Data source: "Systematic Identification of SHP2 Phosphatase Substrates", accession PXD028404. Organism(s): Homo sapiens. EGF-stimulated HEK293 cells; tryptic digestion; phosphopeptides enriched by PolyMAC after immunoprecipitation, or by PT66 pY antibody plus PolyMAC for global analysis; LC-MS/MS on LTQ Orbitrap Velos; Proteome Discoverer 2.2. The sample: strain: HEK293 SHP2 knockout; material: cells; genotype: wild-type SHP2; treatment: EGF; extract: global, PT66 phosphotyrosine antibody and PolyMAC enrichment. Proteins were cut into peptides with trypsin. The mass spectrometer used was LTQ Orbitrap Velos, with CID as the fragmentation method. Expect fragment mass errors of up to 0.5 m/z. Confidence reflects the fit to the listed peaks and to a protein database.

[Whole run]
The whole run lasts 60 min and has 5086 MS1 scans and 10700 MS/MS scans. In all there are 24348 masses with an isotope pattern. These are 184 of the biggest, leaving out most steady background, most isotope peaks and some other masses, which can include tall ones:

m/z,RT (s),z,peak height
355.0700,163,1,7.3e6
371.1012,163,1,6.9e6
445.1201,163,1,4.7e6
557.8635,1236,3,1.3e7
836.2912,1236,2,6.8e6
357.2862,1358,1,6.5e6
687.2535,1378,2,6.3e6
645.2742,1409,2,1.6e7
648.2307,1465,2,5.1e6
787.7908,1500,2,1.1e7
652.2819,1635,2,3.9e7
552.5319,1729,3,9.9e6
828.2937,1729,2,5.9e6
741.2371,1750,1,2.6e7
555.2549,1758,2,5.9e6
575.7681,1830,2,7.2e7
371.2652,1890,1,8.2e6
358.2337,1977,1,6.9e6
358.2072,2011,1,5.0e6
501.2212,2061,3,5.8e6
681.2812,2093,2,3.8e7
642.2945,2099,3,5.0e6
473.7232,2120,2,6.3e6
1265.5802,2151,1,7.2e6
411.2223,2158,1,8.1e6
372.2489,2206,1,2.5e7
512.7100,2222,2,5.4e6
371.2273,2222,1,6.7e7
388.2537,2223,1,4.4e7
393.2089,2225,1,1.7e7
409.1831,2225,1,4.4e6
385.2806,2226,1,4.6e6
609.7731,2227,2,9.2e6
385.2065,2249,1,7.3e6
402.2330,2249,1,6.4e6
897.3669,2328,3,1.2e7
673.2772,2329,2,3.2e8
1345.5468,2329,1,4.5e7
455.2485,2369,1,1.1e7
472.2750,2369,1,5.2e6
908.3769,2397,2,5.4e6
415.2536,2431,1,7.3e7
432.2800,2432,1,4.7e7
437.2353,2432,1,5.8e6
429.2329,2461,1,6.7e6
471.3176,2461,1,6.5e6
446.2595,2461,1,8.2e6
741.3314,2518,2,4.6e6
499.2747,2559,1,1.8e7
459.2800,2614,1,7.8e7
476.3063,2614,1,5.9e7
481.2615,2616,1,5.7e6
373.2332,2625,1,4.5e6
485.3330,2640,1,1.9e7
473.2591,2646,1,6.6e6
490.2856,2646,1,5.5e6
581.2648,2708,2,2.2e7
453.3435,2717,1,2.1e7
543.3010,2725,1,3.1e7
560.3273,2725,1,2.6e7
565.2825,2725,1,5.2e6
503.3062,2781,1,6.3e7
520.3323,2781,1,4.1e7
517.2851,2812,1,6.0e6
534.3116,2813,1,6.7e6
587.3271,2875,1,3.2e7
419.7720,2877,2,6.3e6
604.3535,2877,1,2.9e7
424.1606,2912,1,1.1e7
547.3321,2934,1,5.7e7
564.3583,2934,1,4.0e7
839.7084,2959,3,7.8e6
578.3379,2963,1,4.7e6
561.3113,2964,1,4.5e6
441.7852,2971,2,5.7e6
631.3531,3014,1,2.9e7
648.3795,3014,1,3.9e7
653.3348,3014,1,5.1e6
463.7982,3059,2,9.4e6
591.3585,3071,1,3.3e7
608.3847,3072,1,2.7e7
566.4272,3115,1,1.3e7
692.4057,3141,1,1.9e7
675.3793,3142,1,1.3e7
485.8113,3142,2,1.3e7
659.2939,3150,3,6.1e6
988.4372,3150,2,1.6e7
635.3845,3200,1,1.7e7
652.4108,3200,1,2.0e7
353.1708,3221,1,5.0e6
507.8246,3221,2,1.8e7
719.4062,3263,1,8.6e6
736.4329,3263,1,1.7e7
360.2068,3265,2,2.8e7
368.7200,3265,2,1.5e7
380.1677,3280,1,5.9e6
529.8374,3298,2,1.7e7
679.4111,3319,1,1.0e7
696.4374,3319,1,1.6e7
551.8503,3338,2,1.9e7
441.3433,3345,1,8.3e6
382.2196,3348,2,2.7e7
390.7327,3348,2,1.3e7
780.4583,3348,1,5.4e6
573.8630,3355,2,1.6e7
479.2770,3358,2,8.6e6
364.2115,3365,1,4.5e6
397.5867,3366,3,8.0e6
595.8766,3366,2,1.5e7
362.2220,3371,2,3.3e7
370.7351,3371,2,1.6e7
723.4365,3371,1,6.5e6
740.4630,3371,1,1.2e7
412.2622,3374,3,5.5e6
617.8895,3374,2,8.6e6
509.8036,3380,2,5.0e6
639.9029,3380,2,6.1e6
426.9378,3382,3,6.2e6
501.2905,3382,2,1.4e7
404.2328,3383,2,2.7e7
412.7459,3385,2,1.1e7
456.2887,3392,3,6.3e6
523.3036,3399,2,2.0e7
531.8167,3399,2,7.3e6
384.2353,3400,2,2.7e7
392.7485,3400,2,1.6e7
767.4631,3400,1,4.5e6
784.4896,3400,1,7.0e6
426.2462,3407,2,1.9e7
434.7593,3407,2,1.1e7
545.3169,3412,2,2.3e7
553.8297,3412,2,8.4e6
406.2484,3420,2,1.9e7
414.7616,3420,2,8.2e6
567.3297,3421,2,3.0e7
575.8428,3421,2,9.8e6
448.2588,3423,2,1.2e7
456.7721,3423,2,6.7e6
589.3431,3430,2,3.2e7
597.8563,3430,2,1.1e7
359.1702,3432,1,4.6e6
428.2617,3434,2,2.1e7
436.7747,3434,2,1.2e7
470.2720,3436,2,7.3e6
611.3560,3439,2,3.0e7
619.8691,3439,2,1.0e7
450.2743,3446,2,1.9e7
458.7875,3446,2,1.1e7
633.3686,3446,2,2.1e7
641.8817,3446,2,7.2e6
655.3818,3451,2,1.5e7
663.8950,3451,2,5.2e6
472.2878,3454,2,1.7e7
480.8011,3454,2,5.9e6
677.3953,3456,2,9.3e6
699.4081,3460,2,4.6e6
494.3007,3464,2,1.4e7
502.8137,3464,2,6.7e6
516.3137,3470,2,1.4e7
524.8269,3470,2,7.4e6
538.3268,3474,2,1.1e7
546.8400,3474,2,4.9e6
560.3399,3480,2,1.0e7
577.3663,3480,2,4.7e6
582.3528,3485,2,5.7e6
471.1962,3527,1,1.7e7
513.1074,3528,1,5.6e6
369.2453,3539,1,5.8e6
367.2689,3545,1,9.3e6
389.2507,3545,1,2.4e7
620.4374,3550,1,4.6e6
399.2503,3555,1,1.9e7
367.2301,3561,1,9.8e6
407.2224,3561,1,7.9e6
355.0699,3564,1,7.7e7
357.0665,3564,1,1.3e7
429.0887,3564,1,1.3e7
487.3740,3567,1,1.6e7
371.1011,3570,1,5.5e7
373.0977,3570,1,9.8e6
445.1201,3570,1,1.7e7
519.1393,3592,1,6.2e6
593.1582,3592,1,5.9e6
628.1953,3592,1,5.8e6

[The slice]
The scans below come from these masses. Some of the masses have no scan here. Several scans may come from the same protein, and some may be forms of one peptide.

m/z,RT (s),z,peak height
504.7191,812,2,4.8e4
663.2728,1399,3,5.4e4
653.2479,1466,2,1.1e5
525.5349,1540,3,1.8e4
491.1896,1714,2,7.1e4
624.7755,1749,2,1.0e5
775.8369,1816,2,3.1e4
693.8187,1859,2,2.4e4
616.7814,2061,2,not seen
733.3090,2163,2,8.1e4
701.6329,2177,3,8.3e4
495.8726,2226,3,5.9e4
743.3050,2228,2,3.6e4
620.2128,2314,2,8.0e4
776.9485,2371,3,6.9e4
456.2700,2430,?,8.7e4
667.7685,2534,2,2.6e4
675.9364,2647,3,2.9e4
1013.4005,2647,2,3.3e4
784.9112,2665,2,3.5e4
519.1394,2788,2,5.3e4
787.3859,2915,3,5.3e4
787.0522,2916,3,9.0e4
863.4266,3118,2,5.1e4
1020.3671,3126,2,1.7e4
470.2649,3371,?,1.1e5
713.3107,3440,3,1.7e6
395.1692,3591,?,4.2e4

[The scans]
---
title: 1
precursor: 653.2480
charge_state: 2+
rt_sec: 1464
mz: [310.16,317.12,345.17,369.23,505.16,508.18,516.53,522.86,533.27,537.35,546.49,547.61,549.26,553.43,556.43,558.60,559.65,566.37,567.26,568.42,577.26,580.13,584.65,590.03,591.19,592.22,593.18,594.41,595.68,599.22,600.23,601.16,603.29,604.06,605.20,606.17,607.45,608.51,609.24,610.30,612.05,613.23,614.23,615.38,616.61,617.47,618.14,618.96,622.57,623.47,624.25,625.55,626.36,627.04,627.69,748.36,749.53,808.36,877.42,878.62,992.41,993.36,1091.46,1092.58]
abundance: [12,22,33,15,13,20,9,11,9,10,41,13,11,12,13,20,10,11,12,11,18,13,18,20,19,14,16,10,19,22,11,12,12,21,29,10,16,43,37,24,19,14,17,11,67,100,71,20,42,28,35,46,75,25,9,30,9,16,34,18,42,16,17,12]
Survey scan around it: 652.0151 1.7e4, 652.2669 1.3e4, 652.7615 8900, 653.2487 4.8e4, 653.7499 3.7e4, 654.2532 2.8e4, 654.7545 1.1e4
Fragment ions:
y4: 505.16
y5: 748.36
y6: 877.42
y7: 992.41
y8: 1091.46
y8^2: 546.49
y9^2: 604.06
y5+i: 749.53
y7+i: 993.36
y8+i: 1092.58
Top candidate: VDVDEY[Phospho]DENK
Confidence: strong
Source protein: Actin-related protein 2/3 complex subunit 5 (ARPC5, O15511)

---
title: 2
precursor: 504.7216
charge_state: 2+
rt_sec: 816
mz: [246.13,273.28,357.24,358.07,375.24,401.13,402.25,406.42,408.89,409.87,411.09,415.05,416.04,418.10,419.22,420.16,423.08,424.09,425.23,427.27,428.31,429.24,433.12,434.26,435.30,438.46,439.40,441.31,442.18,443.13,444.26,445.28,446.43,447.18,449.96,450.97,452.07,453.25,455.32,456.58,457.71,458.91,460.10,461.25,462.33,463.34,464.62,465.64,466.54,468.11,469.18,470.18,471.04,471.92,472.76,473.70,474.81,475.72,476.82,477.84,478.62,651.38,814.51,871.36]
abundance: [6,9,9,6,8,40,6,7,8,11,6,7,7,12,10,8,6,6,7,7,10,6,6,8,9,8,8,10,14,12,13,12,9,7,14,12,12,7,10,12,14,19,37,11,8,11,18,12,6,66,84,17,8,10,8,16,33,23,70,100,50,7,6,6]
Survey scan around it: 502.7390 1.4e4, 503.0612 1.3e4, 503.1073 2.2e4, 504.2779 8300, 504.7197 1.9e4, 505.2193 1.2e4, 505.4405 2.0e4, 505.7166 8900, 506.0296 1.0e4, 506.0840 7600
Fragment ions:
y6: 814.51
y7: 871.36
b5: 651.38
Top candidate: HGVY[Phospho]NPNK
Confidence: strong
Source protein: Malate dehydrogenase, mitochondrial (MDH2, P40926)

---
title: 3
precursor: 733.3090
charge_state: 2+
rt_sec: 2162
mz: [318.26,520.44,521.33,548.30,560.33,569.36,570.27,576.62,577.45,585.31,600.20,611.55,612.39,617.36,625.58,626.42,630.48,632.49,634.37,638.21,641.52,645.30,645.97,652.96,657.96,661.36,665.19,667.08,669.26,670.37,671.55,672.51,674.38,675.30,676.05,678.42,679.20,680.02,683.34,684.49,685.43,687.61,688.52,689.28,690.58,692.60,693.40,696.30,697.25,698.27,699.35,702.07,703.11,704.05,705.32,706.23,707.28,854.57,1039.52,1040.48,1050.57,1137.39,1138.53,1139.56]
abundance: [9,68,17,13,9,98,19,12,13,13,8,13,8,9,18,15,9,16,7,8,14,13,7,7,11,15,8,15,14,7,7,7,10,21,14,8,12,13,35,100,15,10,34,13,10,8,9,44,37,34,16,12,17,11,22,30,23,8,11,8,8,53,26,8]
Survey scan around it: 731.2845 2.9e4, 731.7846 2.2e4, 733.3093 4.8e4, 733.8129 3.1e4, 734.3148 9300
Fragment ions:
y3: 318.26
y6: 683.34
y9: 1137.39
y9^2: 569.36
y11^2: 669.26
y6-H3PO4: 585.31
y9-H3PO4: 1039.52
b10-H3PO4: 1050.57
y9-H3PO4^2 or y8^2: 520.44
p-H3PO4^2: 684.49
y9+i: 1138.53
Top candidate: AGSLPNY[Phospho]AT[Phospho]INGK
Confidence: very strong
Source protein: Tensin-1 (TNS1, Q9HBL0)

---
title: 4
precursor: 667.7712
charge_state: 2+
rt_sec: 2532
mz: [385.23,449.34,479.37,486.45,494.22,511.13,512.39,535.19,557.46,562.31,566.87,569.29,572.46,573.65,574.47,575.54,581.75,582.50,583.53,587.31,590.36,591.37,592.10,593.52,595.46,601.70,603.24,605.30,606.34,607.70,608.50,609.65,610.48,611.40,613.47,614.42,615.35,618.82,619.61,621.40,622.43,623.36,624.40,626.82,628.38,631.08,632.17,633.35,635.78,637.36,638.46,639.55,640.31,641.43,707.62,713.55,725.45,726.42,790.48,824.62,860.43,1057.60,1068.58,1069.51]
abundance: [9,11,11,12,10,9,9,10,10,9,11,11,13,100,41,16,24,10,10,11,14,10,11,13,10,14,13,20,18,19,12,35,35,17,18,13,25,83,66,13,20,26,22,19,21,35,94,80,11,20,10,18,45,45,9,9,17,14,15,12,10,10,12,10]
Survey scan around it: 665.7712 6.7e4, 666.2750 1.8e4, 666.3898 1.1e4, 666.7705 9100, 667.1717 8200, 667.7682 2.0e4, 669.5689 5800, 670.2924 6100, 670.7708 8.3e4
Fragment ions: none
Top candidate: no peptide assigned

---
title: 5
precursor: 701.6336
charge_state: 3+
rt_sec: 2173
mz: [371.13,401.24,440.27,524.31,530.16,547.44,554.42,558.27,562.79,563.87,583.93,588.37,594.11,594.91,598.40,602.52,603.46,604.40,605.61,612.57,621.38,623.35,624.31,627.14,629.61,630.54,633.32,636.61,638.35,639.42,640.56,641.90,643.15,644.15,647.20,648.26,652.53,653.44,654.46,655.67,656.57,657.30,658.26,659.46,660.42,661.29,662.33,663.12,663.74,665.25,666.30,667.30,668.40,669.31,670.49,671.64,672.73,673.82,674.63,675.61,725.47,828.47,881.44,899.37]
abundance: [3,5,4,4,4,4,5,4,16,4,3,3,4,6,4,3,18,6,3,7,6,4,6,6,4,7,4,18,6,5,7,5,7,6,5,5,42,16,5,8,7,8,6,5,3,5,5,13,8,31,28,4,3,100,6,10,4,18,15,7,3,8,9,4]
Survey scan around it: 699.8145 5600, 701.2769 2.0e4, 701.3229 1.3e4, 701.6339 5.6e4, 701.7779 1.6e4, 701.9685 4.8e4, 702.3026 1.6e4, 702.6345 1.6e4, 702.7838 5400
Fragment ions:
y5: 661.29
y6: 828.47
y7: 899.37
y9^2: 562.79
b10-H3PO4 or y7-H2O: 881.44
p-H3PO4^3: 669.31
Top candidate: TPASTPVSGT[Phospho]PQAS[Phospho]PM[Oxidation]IER
Confidence: very weak
Could also be: T[Phospho]PASTPVSGTPQAS[Phospho]PM[Oxidation]IER - very weak; TPASTPVS[Phospho]GTPQAS[Phospho]PM[Oxidation]IER - very weak; TPAST[Phospho]PVSGTPQAS[Phospho]PM[Oxidation]IER - very weak
The site of the modification is ambiguous.
Source protein: BAR/IMD domain-containing adapter protein 2-like 1 (BAIAP2L1, Q9UHR4), if the peptide is right

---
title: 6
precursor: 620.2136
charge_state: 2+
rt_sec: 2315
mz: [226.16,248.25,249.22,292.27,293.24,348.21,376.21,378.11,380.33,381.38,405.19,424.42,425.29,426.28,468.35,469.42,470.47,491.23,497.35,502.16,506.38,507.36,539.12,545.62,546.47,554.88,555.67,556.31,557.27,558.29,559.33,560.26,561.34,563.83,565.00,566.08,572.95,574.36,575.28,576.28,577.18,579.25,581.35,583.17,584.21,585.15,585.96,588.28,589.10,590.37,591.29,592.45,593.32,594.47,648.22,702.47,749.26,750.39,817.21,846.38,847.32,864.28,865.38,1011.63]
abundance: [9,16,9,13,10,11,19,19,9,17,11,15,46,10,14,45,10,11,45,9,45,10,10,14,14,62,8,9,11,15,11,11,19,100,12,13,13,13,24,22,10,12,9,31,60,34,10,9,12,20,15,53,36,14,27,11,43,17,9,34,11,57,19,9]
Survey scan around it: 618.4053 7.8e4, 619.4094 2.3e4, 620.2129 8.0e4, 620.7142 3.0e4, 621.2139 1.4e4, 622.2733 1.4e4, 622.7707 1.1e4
Fragment ions:
y3: 405.19
y4: 648.22
y5: 749.26
y6: 864.28
y7^2: 506.38
y8^2: 563.83
b3: 376.21
b4: 491.23
b6-H2O: 817.21
a3: 348.21
y5+i: 750.39
y6+i: 865.38
Top candidate: [Acetyl]-ADFDTY[Phospho]DDR
Confidence: very strong
Source protein: Eukaryotic translation initiation factor 4H (EIF4H, Q15056)

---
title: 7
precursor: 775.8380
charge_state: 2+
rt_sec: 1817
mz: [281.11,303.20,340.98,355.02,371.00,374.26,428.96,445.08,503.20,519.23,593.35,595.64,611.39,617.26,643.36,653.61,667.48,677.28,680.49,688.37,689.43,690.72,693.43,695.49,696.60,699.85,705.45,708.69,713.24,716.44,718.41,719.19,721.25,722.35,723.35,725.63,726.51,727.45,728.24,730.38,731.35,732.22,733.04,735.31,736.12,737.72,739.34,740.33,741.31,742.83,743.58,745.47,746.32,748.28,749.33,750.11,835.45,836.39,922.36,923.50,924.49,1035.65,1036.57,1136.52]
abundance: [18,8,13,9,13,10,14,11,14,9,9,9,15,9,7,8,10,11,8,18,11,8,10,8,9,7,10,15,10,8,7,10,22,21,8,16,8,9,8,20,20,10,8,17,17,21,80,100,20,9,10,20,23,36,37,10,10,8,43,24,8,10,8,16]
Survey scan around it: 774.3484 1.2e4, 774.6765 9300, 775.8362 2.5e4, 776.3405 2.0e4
Fragment ions:
y3: 303.20
y4: 374.26
y5: 617.26
y6: 688.37
y7: 835.45
y8: 922.36
y9: 1035.65
y10: 1136.52
y15^2: 740.33
b9: 716.44
b8-H2O: 611.39
y6+i: 689.43
y8+i: 923.50
y9+i: 1036.57
Top candidate: AGAGSATLSM[Oxidation]AY[Phospho]AGAR
Confidence: very strong
Source protein: Malate dehydrogenase, mitochondrial (MDH2, P40926)

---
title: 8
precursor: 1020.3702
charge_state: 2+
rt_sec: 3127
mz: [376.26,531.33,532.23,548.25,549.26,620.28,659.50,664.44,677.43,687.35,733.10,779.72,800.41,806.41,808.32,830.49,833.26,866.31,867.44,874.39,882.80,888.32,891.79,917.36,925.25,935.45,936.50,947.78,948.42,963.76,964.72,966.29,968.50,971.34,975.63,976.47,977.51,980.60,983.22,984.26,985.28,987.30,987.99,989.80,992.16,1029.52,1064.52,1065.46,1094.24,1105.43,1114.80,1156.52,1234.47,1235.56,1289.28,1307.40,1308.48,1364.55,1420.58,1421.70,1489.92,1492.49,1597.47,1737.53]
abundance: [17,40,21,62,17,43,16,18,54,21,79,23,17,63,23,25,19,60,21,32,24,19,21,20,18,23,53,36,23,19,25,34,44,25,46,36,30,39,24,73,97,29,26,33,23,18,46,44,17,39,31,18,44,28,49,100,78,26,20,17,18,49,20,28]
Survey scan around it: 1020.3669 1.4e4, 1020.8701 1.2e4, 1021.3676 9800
Fragment ions:
y4: 548.25
y5: 677.43
y6: 806.41
y7: 935.45
y8: 1064.52
y9: 1307.40
y10: 1420.58
y14^2: 963.76
b3: 376.26
b5: 620.28
b6: 733.10
b8: 1105.43
b9: 1234.47
b11: 1492.49
y7-H2O: 917.36
a7: 948.42
y4+i: 549.26
b9+i: 1235.56
y9+i: 1308.48
y10+i: 1421.70
Top candidate: [Acetyl]-ADFDEIY[Phospho]EEEEDEER
Confidence: very strong
Source protein: Cysteine-rich hydrophobic domain-containing protein 2 (CHIC2, Q9UKJ5)

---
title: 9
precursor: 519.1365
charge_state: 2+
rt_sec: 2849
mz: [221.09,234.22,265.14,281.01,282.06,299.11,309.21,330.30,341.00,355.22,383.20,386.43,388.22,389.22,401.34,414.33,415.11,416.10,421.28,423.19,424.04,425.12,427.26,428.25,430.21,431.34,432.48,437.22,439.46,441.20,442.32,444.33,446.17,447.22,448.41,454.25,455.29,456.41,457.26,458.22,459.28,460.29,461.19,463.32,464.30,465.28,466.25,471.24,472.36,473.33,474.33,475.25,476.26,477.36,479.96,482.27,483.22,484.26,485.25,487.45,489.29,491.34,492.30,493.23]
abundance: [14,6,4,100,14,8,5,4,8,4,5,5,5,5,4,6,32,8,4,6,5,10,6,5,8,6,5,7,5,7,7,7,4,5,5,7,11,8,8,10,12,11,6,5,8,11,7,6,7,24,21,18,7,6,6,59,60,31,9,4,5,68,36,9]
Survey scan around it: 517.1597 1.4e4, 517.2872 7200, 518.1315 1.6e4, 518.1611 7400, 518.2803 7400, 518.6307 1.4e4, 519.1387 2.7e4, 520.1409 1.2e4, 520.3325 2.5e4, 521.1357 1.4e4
Fragment ions: none
Top candidate: no confident match

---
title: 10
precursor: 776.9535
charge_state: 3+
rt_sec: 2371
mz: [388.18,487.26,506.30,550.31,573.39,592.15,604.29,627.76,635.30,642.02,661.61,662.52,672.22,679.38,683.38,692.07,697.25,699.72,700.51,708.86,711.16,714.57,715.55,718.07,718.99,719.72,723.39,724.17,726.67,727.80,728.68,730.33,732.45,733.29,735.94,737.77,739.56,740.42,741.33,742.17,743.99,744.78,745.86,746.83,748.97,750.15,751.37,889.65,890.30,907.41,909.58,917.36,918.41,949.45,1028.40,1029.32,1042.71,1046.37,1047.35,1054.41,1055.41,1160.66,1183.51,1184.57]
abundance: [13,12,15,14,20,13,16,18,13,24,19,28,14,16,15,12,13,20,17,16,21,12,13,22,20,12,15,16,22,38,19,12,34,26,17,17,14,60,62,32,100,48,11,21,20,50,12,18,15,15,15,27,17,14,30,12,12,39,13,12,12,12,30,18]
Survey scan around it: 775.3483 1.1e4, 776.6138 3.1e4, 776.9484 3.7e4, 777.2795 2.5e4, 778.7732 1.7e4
Fragment ions:
y4: 506.30
y5: 635.30
y6: 750.15
y7: 917.36
y8: 1046.37
y9^2: 573.39
b5: 550.31
b6: 679.38
b8: 907.41
b9: 1054.41
b10: 1183.51
b11^2: 642.02
y11-H3PO4^2: 662.52
b18-H3PO4^2: 1042.71
p-H3PO4^3: 743.99
y7+i: 918.41
y8+i: 1047.35
b10+i: 1184.57
Top candidate: FGESEEVEM[Oxidation]EVES[Phospho]DEEDDK picked at isotope +1
Confidence: very strong
Source protein: Splicing factor 3A subunit 1 (SF3A1, Q15459)

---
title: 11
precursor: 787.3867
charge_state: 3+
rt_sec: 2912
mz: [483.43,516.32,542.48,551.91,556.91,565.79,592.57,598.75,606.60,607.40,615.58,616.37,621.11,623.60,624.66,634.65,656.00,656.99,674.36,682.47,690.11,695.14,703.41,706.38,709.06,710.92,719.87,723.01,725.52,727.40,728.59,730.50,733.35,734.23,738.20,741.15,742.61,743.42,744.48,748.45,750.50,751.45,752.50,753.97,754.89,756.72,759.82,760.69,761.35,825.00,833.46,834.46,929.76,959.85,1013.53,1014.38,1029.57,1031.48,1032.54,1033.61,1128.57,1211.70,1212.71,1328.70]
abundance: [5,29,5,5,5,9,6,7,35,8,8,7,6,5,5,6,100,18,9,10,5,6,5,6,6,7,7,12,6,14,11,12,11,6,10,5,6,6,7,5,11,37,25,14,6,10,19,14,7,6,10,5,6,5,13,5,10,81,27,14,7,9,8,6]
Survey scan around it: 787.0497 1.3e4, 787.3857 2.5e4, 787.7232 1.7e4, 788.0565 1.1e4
Fragment ions:
y7: 833.46
y9: 1031.48
y9^2: 516.32
y10^2: 565.79
b9: 1029.57
b10: 1128.57
b11^2: 615.58
b12: 1328.70
y9-H2O: 1013.53
b11-H2O: 1211.70
b11-H2O^2: 606.60
b12-H2O^2: 656.00
y7+i: 834.46
y9-H2O+i: 1014.38
y9+i: 1032.54
b11-H2O+i: 1212.71
Top candidate: LLEENETEAVTVPTPS[Phospho]PTPVR picked at isotope +1
Confidence: weak
Could also be: LLEENETEAVTVPTPSPT[Phospho]PVR picked at isotope +1 - very weak; LLEENETEAVTVPT[Phospho]PSPTPVR picked at isotope +1 - very weak
The site of the modification is ambiguous.
Source protein: BAR/IMD domain-containing adapter protein 2-like 1 (BAIAP2L1, Q9UHR4)

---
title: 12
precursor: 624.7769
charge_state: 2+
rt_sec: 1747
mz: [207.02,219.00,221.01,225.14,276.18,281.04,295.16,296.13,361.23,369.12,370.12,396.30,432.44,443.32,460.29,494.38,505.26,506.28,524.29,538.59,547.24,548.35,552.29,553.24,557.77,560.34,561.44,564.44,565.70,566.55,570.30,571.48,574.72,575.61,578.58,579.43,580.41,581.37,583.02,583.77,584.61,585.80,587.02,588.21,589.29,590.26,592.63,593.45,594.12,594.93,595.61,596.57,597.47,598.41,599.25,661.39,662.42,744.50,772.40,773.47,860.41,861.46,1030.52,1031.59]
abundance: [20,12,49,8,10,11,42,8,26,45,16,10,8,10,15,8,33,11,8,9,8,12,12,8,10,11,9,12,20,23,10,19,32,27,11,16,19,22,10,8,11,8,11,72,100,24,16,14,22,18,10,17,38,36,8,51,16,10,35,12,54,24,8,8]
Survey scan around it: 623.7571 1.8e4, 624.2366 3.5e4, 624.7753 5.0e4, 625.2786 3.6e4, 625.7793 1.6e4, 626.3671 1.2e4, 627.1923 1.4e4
Fragment ions:
y3: 505.26
y5: 661.39
y7: 860.41
y9: 1030.52
b2: 219.00
b3: 276.18
b5: 460.29
b6: 588.21
b8: 744.50
b6-H2O: 570.30
a4: 361.23
y3+i: 506.28
y5+i: 662.42
y7+i: 861.46
Top candidate: M[Oxidation]AGIAQGVY[Phospho]SR
Confidence: strong
Could also be: M[Oxidation]AGIAQGVYS[Phospho]R - very weak
The site of the modification is ambiguous.
Source protein: Acyl-CoA dehydrogenase family member 11 (ACAD11, Q709F0)

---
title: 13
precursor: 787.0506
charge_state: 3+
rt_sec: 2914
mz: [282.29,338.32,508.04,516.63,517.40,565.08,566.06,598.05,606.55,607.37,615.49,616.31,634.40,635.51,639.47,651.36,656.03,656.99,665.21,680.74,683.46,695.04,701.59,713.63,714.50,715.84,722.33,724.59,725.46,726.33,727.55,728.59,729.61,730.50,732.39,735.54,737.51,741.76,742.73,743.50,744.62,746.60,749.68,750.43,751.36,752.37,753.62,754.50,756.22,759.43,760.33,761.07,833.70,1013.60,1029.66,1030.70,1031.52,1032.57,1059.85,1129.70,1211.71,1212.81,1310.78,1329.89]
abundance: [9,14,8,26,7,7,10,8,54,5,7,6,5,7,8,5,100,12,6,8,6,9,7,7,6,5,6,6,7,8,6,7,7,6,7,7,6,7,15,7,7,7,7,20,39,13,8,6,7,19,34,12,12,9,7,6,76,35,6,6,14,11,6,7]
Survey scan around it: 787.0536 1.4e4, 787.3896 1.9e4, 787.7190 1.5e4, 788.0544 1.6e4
Fragment ions:
y9: 1031.52
y10^2: 566.06
y13^2: 701.59
b9: 1029.66
b11^2: 615.49
y7-H3PO4: 735.54
y9-H2O: 1013.60
b3-H2O: 338.32
b11-H2O: 1211.71
b11-H2O^2: 606.55
b12-H2O^2: 656.03
y9^2 or y10-H3PO4^2: 516.63
y9+i: 1032.57
b11-H2O+i: 1212.81
Top candidate: LLEENETEAVTVPTPS[Phospho]PTPVR
Confidence: weak
Could also be: LLEENETEAVTVPT[Phospho]PSPTPVR - very weak; LLEENETEAVTVPTPSPT[Phospho]PVR - very weak
The site of the modification is ambiguous.
Source protein: BAR/IMD domain-containing adapter protein 2-like 1 (BAIAP2L1, Q9UHR4)

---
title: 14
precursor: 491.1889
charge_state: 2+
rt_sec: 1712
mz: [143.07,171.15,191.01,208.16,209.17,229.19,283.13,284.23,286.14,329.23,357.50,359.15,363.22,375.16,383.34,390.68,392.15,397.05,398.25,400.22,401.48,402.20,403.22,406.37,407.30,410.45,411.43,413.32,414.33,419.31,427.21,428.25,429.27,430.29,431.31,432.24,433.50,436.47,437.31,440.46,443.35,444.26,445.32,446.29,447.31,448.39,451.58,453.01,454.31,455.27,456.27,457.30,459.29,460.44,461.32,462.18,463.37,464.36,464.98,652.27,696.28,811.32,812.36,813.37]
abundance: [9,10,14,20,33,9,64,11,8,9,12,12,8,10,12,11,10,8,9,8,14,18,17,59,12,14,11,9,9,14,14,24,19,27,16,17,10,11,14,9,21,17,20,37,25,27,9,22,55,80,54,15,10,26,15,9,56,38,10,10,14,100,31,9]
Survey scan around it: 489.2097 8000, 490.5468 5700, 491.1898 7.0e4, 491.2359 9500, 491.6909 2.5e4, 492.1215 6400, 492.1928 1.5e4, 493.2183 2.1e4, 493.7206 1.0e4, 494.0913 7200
Fragment ions:
y4: 696.28
y5: 811.32
y5^2: 406.37
b2: 171.15
b3: 286.14
a2: 143.07
y5+i: 812.36
Top candidate: GIDY[Phospho]YDR
Confidence: moderate
Could also be: GIDYY[Phospho]DR - very weak
The site of the modification is ambiguous.
Source protein: Solute carrier family 12 member 4 (SLC12A4, Q9UP95)

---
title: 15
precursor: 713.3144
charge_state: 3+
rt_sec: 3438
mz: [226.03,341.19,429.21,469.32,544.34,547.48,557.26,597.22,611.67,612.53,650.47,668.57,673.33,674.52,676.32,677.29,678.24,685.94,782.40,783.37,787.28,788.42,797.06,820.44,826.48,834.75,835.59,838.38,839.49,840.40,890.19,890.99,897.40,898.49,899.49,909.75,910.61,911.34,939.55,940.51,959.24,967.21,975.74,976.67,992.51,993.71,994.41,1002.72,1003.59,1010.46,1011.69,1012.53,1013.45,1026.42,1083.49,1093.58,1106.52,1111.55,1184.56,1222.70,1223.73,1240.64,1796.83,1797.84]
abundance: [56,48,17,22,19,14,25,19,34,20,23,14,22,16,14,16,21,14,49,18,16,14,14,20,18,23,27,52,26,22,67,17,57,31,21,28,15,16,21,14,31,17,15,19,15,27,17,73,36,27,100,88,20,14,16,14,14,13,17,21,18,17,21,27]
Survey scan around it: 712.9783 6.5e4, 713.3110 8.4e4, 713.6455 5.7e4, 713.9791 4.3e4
Fragment ions:
y3: 341.19
y4: 469.32
y6: 840.40
y7: 897.40
y8: 1026.42
b4: 429.21
b5: 544.34
b7: 838.38
b8: 939.55
b9: 1010.46
b10: 1111.55
b11: 1240.64
b14^2: 834.75
b15: 1796.83
b17^2: 1011.69
b6-H2O: 673.33
b7-H2O: 820.44
b9-H2O: 992.51
b10-H2O: 1093.58
b10-H2O^2: 547.48
b11-H2O^2: 611.67
b15-H2O^2: 890.19
b17-H2O^2: 1002.72
b7+i: 839.49
y7+i: 898.49
b8+i: 940.51
b15+i: 1797.84
Top candidate: SVLEDFFTATEGQY[Phospho]QPQP picked at isotope +1
Confidence: very strong
Source protein: Tyrosine-protein kinase Lck (LCK, P06239)

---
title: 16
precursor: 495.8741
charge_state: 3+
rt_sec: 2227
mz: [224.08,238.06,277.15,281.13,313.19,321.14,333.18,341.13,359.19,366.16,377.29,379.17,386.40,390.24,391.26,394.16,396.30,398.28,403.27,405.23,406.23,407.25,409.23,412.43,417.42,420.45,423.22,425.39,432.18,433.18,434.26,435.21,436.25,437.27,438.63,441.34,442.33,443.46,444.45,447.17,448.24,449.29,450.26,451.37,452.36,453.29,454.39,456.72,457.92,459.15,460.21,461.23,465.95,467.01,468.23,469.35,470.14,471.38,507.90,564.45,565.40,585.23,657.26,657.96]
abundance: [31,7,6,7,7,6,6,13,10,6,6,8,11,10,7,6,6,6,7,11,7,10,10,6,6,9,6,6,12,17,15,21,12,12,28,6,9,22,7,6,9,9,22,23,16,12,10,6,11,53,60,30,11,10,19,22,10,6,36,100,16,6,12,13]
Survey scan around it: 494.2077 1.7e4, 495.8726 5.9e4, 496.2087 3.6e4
Fragment ions:
y3: 333.18
y4: 448.24
y5: 585.23
y7^2: 386.40
y8^2: 507.90
y9^2: 564.45
y10^2: 657.26
b3: 359.19
b7^2: 451.37
b3-H2O: 341.13
Top candidate: DGWLY[Phospho]GEHDVSK
Confidence: very strong
Source protein: BAR/IMD domain-containing adapter protein 2-like 1 (BAIAP2L1, Q9UHR4)

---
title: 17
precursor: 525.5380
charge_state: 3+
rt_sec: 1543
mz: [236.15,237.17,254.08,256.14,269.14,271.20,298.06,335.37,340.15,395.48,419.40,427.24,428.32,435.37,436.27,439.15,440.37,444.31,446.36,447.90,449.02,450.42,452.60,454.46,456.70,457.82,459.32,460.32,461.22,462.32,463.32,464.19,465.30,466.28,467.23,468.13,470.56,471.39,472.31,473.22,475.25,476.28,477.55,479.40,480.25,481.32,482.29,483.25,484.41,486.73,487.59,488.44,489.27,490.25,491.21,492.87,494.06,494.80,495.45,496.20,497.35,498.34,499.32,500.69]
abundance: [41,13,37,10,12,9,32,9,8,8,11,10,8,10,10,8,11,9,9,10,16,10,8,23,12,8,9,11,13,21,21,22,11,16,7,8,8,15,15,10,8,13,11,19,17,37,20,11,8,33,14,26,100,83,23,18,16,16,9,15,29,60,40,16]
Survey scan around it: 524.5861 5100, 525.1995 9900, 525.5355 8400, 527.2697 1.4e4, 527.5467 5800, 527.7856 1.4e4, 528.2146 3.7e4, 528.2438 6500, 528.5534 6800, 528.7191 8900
Fragment ions: none
Top candidate: no reliable match

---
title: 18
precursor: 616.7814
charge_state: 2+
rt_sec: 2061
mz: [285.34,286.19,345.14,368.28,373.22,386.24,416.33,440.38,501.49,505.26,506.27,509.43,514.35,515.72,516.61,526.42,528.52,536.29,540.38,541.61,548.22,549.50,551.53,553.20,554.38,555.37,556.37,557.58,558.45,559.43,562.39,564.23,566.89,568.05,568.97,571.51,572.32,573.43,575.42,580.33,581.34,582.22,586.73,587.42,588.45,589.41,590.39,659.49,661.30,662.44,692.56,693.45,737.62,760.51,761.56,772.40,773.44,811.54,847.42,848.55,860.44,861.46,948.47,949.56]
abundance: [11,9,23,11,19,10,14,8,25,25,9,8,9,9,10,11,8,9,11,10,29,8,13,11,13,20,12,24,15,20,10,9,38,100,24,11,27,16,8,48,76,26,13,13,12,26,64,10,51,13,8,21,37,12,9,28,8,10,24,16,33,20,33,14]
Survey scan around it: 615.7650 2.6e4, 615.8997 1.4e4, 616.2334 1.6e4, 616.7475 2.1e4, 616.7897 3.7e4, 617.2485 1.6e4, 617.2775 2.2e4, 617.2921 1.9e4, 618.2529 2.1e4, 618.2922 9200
Fragment ions:
y3: 505.26
y5: 661.30
y7: 860.44
y9^2: 515.72
y10^2: 551.53
b4: 373.22
b6: 572.32
y3+i: 506.27
y5+i: 662.44
y7+i: 861.46
Top candidate: MAGIAQGVY[Phospho]SR
Confidence: weak
Could also be: MAGIAQGVYS[Phospho]R - very weak; NGLTSTY[Phospho]AGIR - very weak
Source protein: Acyl-CoA dehydrogenase family member 11 (ACAD11, Q709F0), if the peptide is right

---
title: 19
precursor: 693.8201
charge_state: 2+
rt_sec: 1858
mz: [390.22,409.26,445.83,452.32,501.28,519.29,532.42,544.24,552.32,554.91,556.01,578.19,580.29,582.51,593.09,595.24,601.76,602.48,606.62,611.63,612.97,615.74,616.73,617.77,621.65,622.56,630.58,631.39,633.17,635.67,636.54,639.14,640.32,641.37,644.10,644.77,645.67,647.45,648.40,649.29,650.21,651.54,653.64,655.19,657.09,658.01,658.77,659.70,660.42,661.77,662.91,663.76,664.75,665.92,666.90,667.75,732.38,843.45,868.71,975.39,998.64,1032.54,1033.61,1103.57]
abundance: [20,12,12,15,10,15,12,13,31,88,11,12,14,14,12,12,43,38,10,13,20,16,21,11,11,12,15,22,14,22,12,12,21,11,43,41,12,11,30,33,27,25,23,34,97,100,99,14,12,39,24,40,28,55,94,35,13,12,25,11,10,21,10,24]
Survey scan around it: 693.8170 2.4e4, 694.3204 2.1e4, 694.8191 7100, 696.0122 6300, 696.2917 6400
Fragment ions:
y2: 390.22
y3: 519.29
y5: 732.38
y7: 975.39
y8: 1032.54
y9: 1103.57
y9^2: 552.32
y10^2: 601.76
b9: 868.71
y3-H2O: 501.28
y6-NH3: 843.45
y8+i: 1033.61
Top candidate: AIVAGDQNVEY[Phospho]K
Confidence: very strong
Source protein: Four and a half LIM domains protein 1 (FHL1, Q13642)

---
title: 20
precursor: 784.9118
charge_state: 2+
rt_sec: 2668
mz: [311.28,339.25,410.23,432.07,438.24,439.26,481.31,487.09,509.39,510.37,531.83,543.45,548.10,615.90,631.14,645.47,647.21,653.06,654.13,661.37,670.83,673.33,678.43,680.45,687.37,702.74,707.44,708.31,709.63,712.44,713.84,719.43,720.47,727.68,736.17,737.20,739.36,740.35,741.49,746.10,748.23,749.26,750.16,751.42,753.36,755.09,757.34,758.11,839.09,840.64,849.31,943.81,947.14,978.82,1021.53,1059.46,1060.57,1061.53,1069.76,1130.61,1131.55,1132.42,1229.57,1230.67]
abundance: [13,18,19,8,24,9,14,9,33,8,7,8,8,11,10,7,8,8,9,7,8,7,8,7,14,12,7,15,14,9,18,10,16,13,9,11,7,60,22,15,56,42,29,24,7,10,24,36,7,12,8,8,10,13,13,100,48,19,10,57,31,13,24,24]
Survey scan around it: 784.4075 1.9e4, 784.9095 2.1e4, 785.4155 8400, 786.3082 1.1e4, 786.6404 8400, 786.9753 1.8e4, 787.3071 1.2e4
Fragment ions:
y6: 740.35
y9: 1059.46
b5: 673.33
b3-H3PO4: 311.28
p-H3PO4^2: 736.17
y6+i: 741.49
y9+i: 1060.57
Top candidate: S[Phospho]LKTYGVSFFLVK
Confidence: very weak
Could also be: SLKT[Phospho]YGVSFFLVK - very weak
The site of the modification is ambiguous.
Source protein: Talin-1 (TLN1, Q9Y490), if the peptide is right

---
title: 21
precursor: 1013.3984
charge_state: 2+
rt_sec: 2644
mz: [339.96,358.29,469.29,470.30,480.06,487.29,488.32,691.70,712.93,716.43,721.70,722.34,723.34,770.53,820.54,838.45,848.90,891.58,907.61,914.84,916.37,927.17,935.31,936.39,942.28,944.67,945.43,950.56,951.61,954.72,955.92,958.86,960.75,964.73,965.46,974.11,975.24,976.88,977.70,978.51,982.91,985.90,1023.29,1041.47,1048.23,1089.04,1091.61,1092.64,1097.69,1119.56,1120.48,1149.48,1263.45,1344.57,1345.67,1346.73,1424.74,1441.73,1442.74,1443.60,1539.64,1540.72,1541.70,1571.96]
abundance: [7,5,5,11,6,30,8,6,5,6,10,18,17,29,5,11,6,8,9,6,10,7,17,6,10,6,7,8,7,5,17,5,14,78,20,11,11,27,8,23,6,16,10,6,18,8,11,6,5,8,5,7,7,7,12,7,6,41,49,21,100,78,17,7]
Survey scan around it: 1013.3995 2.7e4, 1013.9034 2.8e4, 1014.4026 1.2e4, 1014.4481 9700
Fragment ions:
y6: 820.54
y7: 935.31
y9: 1119.56
y11: 1345.67
y12: 1442.74
y13: 1539.64
y13^2: 770.53
b3: 358.29
b4: 487.29
b9: 978.51
b10: 1091.61
y6-H3PO4: 722.34
y8-H3PO4: 950.56
y12-H3PO4: 1344.57
y12-H2O: 1424.74
y12-H2O^2: 712.93
y13-H3PO4: 1441.73
b4-H2O: 469.29
b4-NH3: 470.30
y13-H3PO4^2 or y12^2: 721.70
b8 or y16-H3PO4^2: 907.61
p-H3PO4^2: 964.73
b4+i: 488.32
y7+i: 936.39
b10+i: 1092.64
y9+i: 1120.48
y11+i: 1346.73
y12+i: 1443.60
y13+i: 1540.72
Top candidate: NDQEPPPEALDFS[Phospho]DDEK
Confidence: very strong
Source protein: H/ACA ribonucleoprotein complex non-core subunit NAF1 (NAF1, Q96HR8)

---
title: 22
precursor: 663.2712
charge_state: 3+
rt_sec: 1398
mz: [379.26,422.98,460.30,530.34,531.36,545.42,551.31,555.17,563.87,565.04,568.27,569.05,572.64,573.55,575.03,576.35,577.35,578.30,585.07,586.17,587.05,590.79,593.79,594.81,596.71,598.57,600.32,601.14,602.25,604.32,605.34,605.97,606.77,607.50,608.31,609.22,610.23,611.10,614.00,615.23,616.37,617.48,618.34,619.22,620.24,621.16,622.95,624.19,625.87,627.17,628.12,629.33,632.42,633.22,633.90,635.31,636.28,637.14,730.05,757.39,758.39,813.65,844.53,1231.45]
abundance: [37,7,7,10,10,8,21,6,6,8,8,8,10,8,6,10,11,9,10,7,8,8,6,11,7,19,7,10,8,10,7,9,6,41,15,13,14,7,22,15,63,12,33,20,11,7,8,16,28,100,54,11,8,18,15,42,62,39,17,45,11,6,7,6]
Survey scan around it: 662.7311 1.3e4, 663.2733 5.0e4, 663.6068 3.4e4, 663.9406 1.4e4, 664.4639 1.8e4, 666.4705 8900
Fragment ions:
y4: 460.30
y5: 531.36
y7: 757.39
y7^2: 379.26
y8: 844.53
y8^2: 422.98
y12^2: 730.05
b6: 530.34
b10^2: 572.64
b11: 1231.45
b11^2: 616.37
b10-H2O^2: 563.87
b11-H2O^2: 607.50
y7+i: 758.39
Top candidate: AASDGQY[Phospho]ENQSPEATSPR
Confidence: strong
Source protein: Tensin-1 (TNS1, Q9HBL0)

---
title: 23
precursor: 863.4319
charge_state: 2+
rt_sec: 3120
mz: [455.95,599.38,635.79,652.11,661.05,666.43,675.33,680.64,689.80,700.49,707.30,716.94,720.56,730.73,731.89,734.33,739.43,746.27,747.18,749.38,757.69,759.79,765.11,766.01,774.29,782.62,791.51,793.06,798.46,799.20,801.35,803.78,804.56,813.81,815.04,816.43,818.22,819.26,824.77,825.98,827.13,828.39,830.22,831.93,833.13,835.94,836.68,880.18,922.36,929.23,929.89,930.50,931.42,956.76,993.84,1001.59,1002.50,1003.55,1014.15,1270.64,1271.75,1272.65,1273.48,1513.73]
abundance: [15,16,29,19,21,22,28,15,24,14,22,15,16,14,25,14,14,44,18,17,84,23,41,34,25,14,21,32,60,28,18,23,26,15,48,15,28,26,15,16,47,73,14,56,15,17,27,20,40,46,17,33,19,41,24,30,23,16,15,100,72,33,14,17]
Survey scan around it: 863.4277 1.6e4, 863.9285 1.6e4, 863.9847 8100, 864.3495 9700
Fragment ions:
y5: 675.33
y6: 746.27
y8: 930.50
y9: 1001.59
y12: 1270.64
y12^2: 635.79
y13^2: 700.49
y14: 1513.73
y14^2: 757.69
y6+i: 747.18
y8+i: 931.42
y9+i: 1002.50
y12+i: 1271.75
Top candidate: VINEPTAAALAY[Phospho]GLDK
Confidence: very strong
Source protein: Stress-70 protein, mitochondrial (HSPA9, P38646)

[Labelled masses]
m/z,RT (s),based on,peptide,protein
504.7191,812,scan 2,HGVY[Phospho]NPNK,MDH2
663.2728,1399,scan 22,AASDGQY[Phospho]ENQSPEATSPR,TNS1
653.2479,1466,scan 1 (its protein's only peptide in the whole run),VDVDEY[Phospho]DENK,ARPC5 (rests on one peptide)
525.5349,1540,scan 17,unlabelled,-
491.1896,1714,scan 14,GIDY[Phospho]YDR (site uncertain),SLC12A4
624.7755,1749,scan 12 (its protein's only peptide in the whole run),M[Oxidation]AGIAQGVY[Phospho]SR (site uncertain),ACAD11 (rests on one peptide)
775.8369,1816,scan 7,AGAGSATLSM[Oxidation]AY[Phospho]AGAR,MDH2
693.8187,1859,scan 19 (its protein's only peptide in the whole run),AIVAGDQNVEY[Phospho]K,FHL1 (rests on one peptide)
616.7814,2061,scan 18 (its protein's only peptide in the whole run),MAGIAQGVY[Phospho]SR (only a guess),"ACAD11, if the peptide is right (rests on one peptide)"
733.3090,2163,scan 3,AGSLPNY[Phospho]AT[Phospho]INGK,TNS1
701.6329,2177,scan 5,TPASTPVSGT[Phospho]PQAS[Phospho]PM[Oxidation]IER (only a guess),"BAIAP2L1, if the peptide is right"
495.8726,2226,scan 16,DGWLY[Phospho]GEHDVSK,BAIAP2L1
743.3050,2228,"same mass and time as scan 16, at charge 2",DGWLY[Phospho]GEHDVSK,BAIAP2L1
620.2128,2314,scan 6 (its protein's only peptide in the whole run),[Acetyl]-ADFDTY[Phospho]DDR,EIF4H (rests on one peptide)
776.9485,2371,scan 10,FGESEEVEM[Oxidation]EVES[Phospho]DEEDDK picked at isotope +1,SF3A1
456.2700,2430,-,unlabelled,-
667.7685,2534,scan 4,unlabelled,-
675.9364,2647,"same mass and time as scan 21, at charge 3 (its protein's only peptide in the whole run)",NDQEPPPEALDFS[Phospho]DDEK,NAF1 (rests on one peptide)
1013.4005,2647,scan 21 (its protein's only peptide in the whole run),NDQEPPPEALDFS[Phospho]DDEK,NAF1 (rests on one peptide)
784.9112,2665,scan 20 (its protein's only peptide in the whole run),S[Phospho]LKTYGVSFFLVK (only a guess),"TLN1, if the peptide is right (rests on one peptide)"
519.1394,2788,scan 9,unlabelled,-
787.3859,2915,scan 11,LLEENETEAVTVPTPS[Phospho]PTPVR picked at isotope +1 (site uncertain),BAIAP2L1
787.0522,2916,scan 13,LLEENETEAVTVPTPS[Phospho]PTPVR (site uncertain),BAIAP2L1
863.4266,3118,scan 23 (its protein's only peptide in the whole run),VINEPTAAALAY[Phospho]GLDK,HSPA9 (rests on one peptide)
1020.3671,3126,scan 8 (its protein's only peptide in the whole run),[Acetyl]-ADFDEIY[Phospho]EEEEDEER,CHIC2 (rests on one peptide)
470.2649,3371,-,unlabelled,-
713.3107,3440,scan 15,SVLEDFFTATEGQY[Phospho]QPQP picked at isotope +1,LCK
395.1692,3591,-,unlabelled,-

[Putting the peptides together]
- Scans 2 and 7: 2 peptides of Malate dehydrogenase, mitochondrial (MDH2, P40926). These scans cover residues 158-165 and 242-257 of its 338 residues.
- Scans 3 and 22: 2 peptides of Tensin-1 (TNS1, Q9HBL0). These scans cover residues 1022-1039 and 1502-1514 of its 1839 residues.
- Scans 11, 13 and 16: 2 peptides of BAR/IMD domain-containing adapter protein 2-like 1 (BAIAP2L1, Q9UHR4). These scans cover residues 376-387 and 399-419 of its 511 residues. Scan 5 may belong here too.